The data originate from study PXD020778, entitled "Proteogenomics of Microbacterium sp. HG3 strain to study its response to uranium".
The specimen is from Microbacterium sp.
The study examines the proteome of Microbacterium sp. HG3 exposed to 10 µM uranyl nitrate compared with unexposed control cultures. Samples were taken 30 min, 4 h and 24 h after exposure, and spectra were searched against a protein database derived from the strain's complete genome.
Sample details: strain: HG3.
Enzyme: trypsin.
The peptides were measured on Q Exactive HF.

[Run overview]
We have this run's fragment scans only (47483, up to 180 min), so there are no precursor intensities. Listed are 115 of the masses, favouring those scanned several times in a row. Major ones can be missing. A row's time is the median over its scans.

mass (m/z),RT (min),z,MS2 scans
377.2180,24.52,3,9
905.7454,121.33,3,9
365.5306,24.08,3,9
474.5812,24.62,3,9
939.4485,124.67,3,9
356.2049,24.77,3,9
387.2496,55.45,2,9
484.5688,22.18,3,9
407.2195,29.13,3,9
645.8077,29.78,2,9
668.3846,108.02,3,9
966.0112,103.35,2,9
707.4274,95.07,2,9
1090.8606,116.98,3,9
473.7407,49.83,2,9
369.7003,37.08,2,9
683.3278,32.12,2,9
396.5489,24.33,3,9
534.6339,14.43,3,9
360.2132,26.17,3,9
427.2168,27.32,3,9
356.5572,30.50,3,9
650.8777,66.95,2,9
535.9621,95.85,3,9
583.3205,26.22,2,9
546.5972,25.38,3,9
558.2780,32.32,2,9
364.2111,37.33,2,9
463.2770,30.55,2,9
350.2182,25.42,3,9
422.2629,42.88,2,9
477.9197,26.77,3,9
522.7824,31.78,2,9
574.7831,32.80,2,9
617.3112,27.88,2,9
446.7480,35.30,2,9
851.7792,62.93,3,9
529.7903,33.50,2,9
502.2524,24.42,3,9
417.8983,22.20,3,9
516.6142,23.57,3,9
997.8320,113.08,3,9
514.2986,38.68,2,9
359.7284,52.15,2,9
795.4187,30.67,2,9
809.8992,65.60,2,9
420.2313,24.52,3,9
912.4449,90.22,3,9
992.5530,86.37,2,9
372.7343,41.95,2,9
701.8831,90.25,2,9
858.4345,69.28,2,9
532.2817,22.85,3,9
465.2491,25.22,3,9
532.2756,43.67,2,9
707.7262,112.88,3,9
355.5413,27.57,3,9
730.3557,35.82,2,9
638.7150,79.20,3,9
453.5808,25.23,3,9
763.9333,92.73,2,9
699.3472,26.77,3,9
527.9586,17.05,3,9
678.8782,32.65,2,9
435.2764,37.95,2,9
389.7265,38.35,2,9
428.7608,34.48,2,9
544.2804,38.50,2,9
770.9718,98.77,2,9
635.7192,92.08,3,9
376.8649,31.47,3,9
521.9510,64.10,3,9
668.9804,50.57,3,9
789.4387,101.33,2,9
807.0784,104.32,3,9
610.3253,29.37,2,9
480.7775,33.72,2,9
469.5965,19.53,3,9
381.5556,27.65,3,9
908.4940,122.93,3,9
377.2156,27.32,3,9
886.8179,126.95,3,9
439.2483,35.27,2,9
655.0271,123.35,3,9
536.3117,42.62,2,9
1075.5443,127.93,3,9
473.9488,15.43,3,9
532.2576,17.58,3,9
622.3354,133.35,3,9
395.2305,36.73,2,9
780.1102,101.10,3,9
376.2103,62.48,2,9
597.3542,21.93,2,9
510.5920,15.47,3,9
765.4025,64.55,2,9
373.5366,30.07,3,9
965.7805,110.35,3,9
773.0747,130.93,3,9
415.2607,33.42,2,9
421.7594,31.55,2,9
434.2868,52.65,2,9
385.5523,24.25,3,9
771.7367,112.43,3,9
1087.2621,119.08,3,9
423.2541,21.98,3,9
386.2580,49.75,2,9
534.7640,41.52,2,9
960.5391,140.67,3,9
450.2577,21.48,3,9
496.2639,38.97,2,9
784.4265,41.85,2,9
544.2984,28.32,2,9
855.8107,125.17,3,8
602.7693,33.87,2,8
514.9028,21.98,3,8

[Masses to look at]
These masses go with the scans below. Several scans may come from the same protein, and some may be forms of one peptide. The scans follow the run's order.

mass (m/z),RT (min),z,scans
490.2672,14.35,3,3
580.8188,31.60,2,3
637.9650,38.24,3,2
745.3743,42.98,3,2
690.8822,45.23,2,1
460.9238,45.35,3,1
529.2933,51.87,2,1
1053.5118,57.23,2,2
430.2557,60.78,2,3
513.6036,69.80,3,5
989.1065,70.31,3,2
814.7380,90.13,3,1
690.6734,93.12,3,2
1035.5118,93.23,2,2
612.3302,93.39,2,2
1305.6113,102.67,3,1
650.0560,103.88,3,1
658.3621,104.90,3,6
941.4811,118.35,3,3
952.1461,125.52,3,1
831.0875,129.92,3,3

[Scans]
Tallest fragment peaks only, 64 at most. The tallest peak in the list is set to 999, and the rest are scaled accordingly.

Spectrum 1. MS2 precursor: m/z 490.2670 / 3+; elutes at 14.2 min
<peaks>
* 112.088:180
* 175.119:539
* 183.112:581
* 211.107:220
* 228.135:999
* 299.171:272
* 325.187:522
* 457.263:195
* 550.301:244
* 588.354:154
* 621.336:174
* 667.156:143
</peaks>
Candidate peptides:
1. LNAAGEPVEGTVRR: 0.90
Peak assignments: 175.119 y1, 588.354 y5, 457.263 y8^2+, 550.301 y10^2+, 621.336 y12^2+, 228.135 b2, 299.171 b3, 211.107 b2-NH3, 112.088 imm. R-NH3

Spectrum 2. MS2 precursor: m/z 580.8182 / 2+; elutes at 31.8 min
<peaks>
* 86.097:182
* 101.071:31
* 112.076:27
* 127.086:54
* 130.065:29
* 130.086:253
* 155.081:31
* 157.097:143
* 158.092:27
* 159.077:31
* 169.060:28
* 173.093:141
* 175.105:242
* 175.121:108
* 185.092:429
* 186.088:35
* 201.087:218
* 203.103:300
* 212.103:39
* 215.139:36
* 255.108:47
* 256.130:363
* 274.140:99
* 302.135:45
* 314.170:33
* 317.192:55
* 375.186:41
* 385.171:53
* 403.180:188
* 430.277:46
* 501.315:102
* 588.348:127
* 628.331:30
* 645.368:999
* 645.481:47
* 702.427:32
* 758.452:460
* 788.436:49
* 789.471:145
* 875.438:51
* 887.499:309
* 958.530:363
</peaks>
Candidate peptides:
1. TTAEIGSAIAAR: 0.99
Peak assignments: 175.121 y1, 317.192 y3, 430.277 y4, 501.315 y5, 588.348 y6, 645.368 y7, 758.452 y8, 887.499 y9, 958.530 y10, 203.103 b2, 274.140 b3, 403.180 b4, 158.092 y1-NH3, 185.092 b2-H2O, 256.130 b3-H2O, 385.171 b4-H2O, 175.105 a2, 375.186 a4, 155.081 internal TA-H2O, 159.077 internal SA, 173.093 internal TA, 201.087 internal AE, 302.135 internal TAE, 314.170 internal AEI, 86.097 imm. L/I

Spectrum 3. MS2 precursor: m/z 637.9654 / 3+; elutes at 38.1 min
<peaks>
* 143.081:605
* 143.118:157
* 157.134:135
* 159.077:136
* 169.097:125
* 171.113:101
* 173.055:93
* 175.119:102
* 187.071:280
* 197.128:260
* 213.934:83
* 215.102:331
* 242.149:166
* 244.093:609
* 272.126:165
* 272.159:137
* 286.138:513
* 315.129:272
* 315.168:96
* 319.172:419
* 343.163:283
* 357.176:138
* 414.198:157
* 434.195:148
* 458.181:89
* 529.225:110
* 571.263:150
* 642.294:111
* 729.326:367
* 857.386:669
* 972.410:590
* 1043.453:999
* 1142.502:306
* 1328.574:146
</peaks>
Candidate peptides:
1. AAVDGAVDAVADGASAHDSGR: 0.99
Peak assignments: 175.119 y1, 319.172 y3, 434.195 y4, 571.263 y5, 642.294 y6, 729.326 y7, 857.386 y9, 972.410 y10, 1043.453 y11, 1328.574 y14, 143.081 b2, 242.149 b3, 357.176 b4, 414.198 b5, 143.118 internal AV-CO, 159.077 internal AS, 171.113 internal AV, 173.055 internal DG, 187.071 internal DA, 215.102 internal VD, 244.093 internal DGA, 272.126 internal VDG, 286.138 internal AVD, 315.129 internal ADGA, 343.163 internal AVDG

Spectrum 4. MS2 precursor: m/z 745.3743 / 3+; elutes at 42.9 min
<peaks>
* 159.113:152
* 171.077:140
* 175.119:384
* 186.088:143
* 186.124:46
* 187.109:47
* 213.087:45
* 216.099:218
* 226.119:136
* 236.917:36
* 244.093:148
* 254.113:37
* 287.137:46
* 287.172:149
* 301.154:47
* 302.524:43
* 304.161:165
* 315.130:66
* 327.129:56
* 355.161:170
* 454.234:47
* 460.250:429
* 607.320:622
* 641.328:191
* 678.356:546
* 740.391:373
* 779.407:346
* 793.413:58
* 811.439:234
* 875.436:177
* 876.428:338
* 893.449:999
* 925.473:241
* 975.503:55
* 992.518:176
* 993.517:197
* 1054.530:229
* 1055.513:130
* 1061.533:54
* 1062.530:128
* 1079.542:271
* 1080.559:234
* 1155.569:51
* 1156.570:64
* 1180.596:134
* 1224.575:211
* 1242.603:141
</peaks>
Candidate peptides:
1. KGTPQEVANETSVNTAFGVER: 0.99
Peak assignments: 175.119 y1, 304.161 y2, 460.250 y4, 607.320 y5, 678.356 y6, 779.407 y7, 893.449 y8, 992.518 y9, 1079.542 y10, 1180.596 y11, 186.124 b2, 287.172 b3, 641.328 b6, 740.391 b7, 811.439 b8, 925.473 b9, 1054.530 b10, 1155.569 b11, 1242.603 b12, 287.137 y2-NH3, 875.436 y8-H2O, 876.428 y8-NH3, 975.503 y9-NH3, 1061.533 y10-H2O, 1062.530 y10-NH3, 793.413 b8-H2O, 454.234 b9-H2O^2+, 1224.575 b12-H2O, 159.113 internal SV-CO, 186.088 internal AN, 187.109 internal SV, 216.099 internal NT, 226.119 internal PQ, 244.093 internal NE, 301.154 internal SVN, 315.130 internal ANE, 355.161 internal PQE, 993.517 y9 isotope, 1156.570 b11 isotope

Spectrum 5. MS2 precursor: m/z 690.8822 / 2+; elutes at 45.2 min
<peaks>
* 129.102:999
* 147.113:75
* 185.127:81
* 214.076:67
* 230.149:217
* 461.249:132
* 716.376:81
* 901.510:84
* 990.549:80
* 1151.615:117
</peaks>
Candidate peptides:
1. TKSYEVLVWQK: 0.90
Peak assignments: 147.113 y1, 461.249 y3, 901.510 y7, 1151.615 y9, 230.149 b2, 129.102 y1-H2O

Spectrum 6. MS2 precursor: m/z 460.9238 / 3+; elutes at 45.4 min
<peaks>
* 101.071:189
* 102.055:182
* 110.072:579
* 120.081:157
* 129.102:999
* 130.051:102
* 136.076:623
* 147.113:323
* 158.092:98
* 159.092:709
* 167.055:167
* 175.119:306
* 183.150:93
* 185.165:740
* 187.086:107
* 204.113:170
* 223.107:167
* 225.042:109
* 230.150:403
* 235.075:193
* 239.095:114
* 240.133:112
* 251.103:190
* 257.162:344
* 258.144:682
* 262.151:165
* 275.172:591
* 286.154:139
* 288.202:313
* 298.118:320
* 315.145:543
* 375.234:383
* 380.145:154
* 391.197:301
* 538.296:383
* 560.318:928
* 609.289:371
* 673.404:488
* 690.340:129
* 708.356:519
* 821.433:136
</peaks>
Candidate peptides:
1. TKSYEVLVWQK: 0.99
Peak assignments: 147.113 y1, 275.172 y2, 560.318 y4, 673.404 y5, 230.150 b2, 159.092 b3^2+, 609.289 b5, 708.356 b6, 821.433 b7, 129.102 y1-H2O, 257.162 y2-H2O, 258.144 y2-NH3, 690.340 b6-H2O, 223.107 internal SY-CO, 251.103 internal SY, 286.154 internal VW, 315.145 internal WQ, 380.145 internal SYE, 101.071 imm. Q, 102.055 imm. E, 136.076 imm. Y

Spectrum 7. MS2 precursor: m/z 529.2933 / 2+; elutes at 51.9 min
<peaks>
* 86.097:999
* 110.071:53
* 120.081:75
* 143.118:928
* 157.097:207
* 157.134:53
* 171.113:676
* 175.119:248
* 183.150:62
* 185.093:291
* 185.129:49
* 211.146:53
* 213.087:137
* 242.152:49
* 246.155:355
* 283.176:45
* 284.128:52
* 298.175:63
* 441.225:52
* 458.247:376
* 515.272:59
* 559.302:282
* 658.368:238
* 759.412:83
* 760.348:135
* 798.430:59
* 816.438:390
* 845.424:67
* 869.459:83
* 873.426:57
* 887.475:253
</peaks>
Candidate peptides:
1. GLAGTVTPWR: 0.99
Peak assignments: 175.119 y1, 458.247 y3, 559.302 y4, 658.368 y5, 759.412 y6, 816.438 y7, 887.475 y8, 171.113 b2, 242.152 b3, 441.225 y3-NH3, 798.430 y7-H2O, 869.459 y8-H2O, 143.118 a2, 157.134 internal LA-CO, 185.129 internal LA, 298.175 internal VTP, 86.097 imm. L/I

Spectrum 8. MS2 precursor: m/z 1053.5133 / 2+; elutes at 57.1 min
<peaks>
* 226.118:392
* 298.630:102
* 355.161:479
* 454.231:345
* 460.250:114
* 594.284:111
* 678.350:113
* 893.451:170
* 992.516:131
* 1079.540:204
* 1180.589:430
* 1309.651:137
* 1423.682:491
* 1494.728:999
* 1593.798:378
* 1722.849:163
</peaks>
Against scan 4, the neutral mass is about 128.09 Da lighter. The peaks in common include that scan's y4, y6, y8, y9, y10 and y11.
Candidate peptides:
1. GTPQEVANETSVNTAFGVER: 0.99
Peak assignments: 460.250 y4, 678.350 y6, 893.451 y8, 992.516 y9, 1079.540 y10, 1180.589 y11, 1309.651 y12, 1423.682 y13, 1494.728 y14, 1593.798 y15, 1722.849 y16, 594.284 b6-H2O, 226.118 internal PQ, 355.161 internal PQE, 454.231 internal PQEV

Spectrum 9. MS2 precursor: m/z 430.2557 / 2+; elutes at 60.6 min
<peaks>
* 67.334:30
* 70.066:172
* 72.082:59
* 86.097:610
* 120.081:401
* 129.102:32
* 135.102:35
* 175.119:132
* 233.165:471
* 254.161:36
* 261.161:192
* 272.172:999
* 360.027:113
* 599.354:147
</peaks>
Candidate peptides:
1. LFLVDPR: 0.90
Peak assignments: 175.119 y1, 272.172 y2, 599.354 y5, 261.161 b2, 254.161 y2-H2O, 233.165 a2, 70.066 imm. P, 72.082 imm. V, 86.097 imm. L/I, 120.081 imm. F

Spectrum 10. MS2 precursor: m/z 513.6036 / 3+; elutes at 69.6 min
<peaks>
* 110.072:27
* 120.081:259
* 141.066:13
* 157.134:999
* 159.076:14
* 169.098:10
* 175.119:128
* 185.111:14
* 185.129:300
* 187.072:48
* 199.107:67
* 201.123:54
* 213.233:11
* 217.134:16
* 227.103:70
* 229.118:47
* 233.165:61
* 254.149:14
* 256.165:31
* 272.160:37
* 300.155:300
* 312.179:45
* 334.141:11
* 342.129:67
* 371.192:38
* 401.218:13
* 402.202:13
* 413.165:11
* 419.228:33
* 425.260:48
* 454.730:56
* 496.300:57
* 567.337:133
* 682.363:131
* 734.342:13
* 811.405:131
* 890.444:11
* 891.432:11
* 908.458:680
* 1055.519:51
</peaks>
Candidate peptides:
1. AIADLFPEDAALHR: 0.99
Peak assignments: 175.119 y1, 312.179 y2, 425.260 y3, 496.300 y4, 567.337 y5, 682.363 y6, 811.405 y7, 908.458 y8, 454.730 y8^2+, 1055.519 y9, 185.129 b2, 256.165 b3, 371.192 b4, 890.444 y8-H2O, 891.432 y8-NH3, 157.134 a2, 159.076 internal AD-CO, 187.072 internal AD, 199.107 internal PE-CO, 201.123 internal DL-CO, 227.103 internal PE, 229.118 internal DL, 300.155 internal IAD, 342.129 internal PED, 413.165 internal PEDA, 110.072 imm. H, 120.081 imm. F

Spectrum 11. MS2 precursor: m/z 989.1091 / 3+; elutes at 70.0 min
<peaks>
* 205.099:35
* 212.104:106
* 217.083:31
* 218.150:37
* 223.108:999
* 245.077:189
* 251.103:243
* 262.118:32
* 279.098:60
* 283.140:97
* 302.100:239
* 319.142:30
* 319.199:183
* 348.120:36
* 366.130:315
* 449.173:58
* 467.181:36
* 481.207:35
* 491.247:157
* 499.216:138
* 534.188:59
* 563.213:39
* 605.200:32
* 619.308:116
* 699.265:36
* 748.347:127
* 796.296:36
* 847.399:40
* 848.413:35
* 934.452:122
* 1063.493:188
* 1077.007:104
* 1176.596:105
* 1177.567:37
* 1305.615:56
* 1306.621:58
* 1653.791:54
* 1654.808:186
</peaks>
Candidate peptides: no reliable match
Seems to contain ions of: SYDEGFNPNATDGYKEIESVEQGDTAK, 3+, precursor 988.77. Ions: 218.150 y2, 251.103 b2, 319.199 y3, 366.130 b3, 491.247 y5, 619.308 y6, 699.265 b6, 748.347 y7, 934.452 y9, 1063.493 y10, 1305.615 y12, 1653.791 y15

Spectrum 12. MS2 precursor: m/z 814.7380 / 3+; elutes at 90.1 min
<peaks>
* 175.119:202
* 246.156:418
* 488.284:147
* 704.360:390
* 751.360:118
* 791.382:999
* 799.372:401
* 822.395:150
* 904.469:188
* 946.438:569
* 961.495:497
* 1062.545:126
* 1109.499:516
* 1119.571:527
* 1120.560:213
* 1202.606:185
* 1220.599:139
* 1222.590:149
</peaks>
Candidate peptides:
1. AATHDVGFFYLTGTGISSELEAR: 0.99
Peak assignments: 175.119 y1, 246.156 y2, 488.284 y4, 704.360 y6, 791.382 y7, 904.469 y8, 961.495 y9, 1062.545 y10, 1119.571 y11, 1220.599 y12, 799.372 b8, 946.438 b9, 1109.499 b10, 1222.590 b11, 1202.606 y12-H2O

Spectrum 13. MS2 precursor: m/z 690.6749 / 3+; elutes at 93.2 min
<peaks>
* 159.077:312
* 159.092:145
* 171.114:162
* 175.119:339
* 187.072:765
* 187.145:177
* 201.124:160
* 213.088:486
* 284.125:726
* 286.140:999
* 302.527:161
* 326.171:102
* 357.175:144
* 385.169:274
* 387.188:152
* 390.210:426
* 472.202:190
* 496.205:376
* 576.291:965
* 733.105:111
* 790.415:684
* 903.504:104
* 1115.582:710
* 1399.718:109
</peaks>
Candidate peptides:
1. DAVADVTPADPDITLWTNR: 0.99
Peak assignments: 175.119 y1, 390.210 y3, 576.291 y4, 790.415 y6, 903.504 y7, 1115.582 y9, 187.072 b2, 286.140 b3, 357.175 b4, 472.202 b5, 159.077 a2, 171.114 internal AV, 201.124 internal VT, 213.088 internal DP, 284.125 internal PAD, 326.171 internal PDI, 385.169 internal TPAD, 387.188 internal ADVT, 496.205 internal PADPD, 159.092 imm. W

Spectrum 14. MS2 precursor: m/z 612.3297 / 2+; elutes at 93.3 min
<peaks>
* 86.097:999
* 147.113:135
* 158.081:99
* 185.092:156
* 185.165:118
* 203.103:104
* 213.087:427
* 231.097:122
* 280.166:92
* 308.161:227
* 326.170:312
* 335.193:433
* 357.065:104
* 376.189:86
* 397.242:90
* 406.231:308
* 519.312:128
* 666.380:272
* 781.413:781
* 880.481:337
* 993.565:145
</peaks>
Candidate peptides:
1. ETLVDFLASTK: 0.99
Peak assignments: 147.113 y1, 335.193 y3, 406.231 y4, 519.312 y5, 666.380 y6, 781.413 y7, 880.481 y8, 993.565 y9, 231.097 b2, 213.087 b2-H2O, 326.170 b3-H2O, 203.103 a2, 376.189 internal DFL, 86.097 imm. L/I

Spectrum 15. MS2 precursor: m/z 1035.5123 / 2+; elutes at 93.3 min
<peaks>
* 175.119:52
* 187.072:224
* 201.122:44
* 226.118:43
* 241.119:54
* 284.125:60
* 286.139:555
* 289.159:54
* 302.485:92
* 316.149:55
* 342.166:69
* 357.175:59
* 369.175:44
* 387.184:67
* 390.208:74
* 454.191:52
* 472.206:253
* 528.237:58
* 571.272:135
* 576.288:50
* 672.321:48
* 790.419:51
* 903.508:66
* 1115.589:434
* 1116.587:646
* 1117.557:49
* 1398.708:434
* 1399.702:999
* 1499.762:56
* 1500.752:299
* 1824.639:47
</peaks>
Same neutral mass as scan 13, at another charge and at about the same time. Shared peaks include that scan's b4, b5, y1, y3, y4, y6, y7 and y9.
Candidate peptides:
1. DAVADVTPADPDITLWTNR: 0.99
Peak assignments: 175.119 y1, 289.159 y2, 390.208 y3, 576.288 y4, 790.419 y6, 903.508 y7, 1115.589 y9, 1398.708 y12, 1499.762 y13, 187.072 b2, 286.139 b3, 357.175 b4, 472.206 b5, 571.272 b6, 672.321 b7, 454.191 b5-H2O, 201.122 internal VT, 284.125 internal PAD, 316.149 internal DVT

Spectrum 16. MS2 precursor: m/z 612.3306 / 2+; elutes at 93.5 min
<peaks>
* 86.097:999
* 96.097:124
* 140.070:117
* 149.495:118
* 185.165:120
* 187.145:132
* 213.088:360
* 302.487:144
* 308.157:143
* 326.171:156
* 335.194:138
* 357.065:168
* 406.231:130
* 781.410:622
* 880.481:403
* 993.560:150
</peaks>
Same precursor as scan 14 and at about the same time. Recurring here: that scan's y3, y4, y7, y8 and y9.
Candidate peptides:
1. ETLVDFLASTK: 0.99
Peak assignments: 335.194 y3, 406.231 y4, 781.410 y7, 880.481 y8, 993.560 y9, 213.088 b2-H2O, 326.171 b3-H2O, 86.097 imm. L/I

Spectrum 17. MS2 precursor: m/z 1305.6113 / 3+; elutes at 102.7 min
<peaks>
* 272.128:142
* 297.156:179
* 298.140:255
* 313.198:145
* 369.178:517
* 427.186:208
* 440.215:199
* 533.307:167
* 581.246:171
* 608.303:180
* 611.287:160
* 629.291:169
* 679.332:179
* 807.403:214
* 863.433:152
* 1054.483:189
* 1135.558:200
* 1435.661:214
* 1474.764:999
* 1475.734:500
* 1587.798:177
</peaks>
Candidate peptides: unassigned

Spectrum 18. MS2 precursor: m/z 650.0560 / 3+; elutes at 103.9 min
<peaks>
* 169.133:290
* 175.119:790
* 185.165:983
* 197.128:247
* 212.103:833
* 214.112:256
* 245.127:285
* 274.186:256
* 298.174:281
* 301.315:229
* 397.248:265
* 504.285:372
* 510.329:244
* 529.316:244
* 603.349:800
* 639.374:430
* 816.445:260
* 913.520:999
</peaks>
Candidate peptides:
1. LVPVTVIELAPNVVTQ[Deamidated]VR: 0.90
Peak assignments: 175.119 y1, 274.186 y2, 504.285 y4, 603.349 y5, 816.445 y7, 913.520 y8, 510.329 b5, 185.165 a2, 169.133 internal VP-CO, 197.128 internal VP, 212.103 internal PN, 298.174 internal PVT, 397.248 internal VPVT, 639.374 internal PVTVIE

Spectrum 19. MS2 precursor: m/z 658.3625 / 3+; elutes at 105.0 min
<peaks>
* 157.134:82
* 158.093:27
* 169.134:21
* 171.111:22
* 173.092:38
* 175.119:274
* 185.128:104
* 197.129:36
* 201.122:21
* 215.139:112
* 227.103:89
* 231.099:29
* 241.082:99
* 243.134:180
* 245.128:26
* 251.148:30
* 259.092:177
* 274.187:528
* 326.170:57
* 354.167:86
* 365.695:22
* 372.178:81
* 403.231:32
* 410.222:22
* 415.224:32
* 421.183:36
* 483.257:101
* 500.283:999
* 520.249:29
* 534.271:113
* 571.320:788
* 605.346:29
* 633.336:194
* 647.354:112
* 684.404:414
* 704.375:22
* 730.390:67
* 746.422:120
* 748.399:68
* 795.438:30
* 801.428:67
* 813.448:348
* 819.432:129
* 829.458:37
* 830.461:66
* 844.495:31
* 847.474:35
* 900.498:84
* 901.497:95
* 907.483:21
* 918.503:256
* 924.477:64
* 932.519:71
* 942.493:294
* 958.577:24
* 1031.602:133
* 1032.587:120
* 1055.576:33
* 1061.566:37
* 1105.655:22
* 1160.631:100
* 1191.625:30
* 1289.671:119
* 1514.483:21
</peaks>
Candidate peptides:
1. VPADHLITALEELAPEVR: 0.99
Peak assignments: 175.119 y1, 274.187 y2, 403.231 y3, 500.283 y4, 571.320 y5, 684.404 y6, 813.448 y7, 942.493 y8, 1055.576 y9, 197.129 b2, 520.249 b5, 633.336 b6, 746.422 b7, 847.474 b8, 918.503 b9, 1160.631 b11, 1289.671 b12, 158.093 y1-NH3, 483.257 y4-NH3, 795.438 y7-H2O, 924.477 y8-H2O, 829.458 b8-H2O, 900.498 b9-H2O, 169.134 a2, 157.134 internal AL-CO, 173.092 internal TA, 185.128 internal AL, 215.139 internal IT, 227.103 internal PE, 231.099 internal EE-CO, 241.082 internal EE-H2O, 243.134 internal LE, 251.148 internal HL, 259.092 internal EE, 326.170 internal PEV, 354.167 internal LEE-H2O, 372.178 internal LEE, 421.183 internal PADH, 534.271 internal PADHL, 647.354 internal PADHLI, 901.497 b9-H2O isotope

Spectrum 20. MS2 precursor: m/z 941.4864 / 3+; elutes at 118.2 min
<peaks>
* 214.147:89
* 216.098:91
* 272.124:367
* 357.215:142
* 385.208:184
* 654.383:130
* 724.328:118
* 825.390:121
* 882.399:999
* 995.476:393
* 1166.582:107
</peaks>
Candidate peptides:
1. AAELLGVSAGDVLIC[Carbamidomethyl]STGLIGTGDETFR: 0.90
Peak assignments: 724.328 y6, 882.399 y8, 995.476 y9, 272.124 b3, 385.208 b4, 654.383 b7, 357.215 a4, 216.098 internal SAG

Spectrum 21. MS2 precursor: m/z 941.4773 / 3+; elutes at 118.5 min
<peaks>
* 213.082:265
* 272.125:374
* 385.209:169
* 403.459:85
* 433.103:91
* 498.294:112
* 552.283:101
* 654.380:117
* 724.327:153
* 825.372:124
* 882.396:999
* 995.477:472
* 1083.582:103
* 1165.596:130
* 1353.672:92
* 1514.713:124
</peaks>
The same precursor as scan 20 and at about the same time. Shared peaks include that scan's b3, b4, b7, y6, y8 and y9.
Candidate peptides:
1. AAELLGVSAGDVLIC[Carbamidomethyl]STGLIGTGDETFR: 0.90
Peak assignments: 552.283 y4, 724.327 y6, 825.372 y7, 882.396 y8, 995.477 y9, 1165.596 y11, 1353.672 y13, 272.125 b3, 385.209 b4, 498.294 b5, 654.380 b7, 1083.582 b12

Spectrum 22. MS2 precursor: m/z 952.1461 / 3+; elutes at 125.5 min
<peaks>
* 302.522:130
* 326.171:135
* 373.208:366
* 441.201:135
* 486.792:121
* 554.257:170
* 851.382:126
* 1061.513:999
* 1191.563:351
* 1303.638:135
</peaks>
Candidate peptides:
1. GLPANAAEVLDAC[Carbamidomethyl]VVALEPLDDFTPEK: 0.60
Peak assignments: 373.208 y3, 851.382 y7, 1061.513 y9, 1303.638 y11, 326.171 internal PLD, 441.201 internal PLDD, 554.257 internal PANAAE

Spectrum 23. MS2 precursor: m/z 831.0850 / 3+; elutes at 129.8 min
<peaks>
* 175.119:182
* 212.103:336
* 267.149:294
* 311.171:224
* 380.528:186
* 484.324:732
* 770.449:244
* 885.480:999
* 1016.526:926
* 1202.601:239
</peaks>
Candidate peptides:
1. FFPNVTDVAGQLWMDANTPLVR: 0.90
Peak assignments: 175.119 y1, 484.324 y4, 770.449 y7, 885.480 y8, 1016.526 y9, 1202.601 y10, 267.149 a2, 212.103 internal PN, 311.171 internal PNV

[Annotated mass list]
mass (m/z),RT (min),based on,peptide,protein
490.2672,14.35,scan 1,LNAAGEPVEGTVRR,-
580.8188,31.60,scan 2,TTAEIGSAIAAR,-
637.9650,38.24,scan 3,AAVDGAVDAVADGASAHDSGR,-
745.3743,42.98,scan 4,KGTPQEVANETSVNTAFGVER,3-isopropylmalate dehydrogenase (A0ACD4B1X5)
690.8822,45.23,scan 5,TKSYEVLVWQK,-
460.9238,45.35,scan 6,TKSYEVLVWQK,-
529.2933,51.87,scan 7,GLAGTVTPWR,-
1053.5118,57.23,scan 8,GTPQEVANETSVNTAFGVER,3-isopropylmalate dehydrogenase (A0ACD4B1X5)
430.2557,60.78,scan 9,LFLVDPR,-
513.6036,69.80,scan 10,AIADLFPEDAALHR,-
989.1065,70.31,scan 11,unassigned,-
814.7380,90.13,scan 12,AATHDVGFFYLTGTGISSELEAR,-
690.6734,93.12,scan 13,DAVADVTPADPDITLWTNR,-
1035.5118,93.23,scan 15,DAVADVTPADPDITLWTNR,-
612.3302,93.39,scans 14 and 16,ETLVDFLASTK,-
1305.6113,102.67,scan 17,unassigned,-
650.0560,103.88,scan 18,LVPVTVIELAPNVVTQ[Deamidated]VR,rplC
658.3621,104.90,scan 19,VPADHLITALEELAPEVR,-
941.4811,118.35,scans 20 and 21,AAELLGVSAGDVLIC[Carbamidomethyl]STGLIGTGDETFR,argJ
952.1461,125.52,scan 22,GLPANAAEVLDAC[Carbamidomethyl]VVALEPLDDFTPEK (uncertain),-
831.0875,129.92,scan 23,FFPNVTDVAGQLWMDANTPLVR,-

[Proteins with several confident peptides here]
- Scans 4 and 8: 2 peptides of 3-isopropylmalate dehydrogenase (NMQ05_10030, A0ACD4B1X5, Microbacterium maritypicum). These scans cover residues 149-169 of its 347 residues.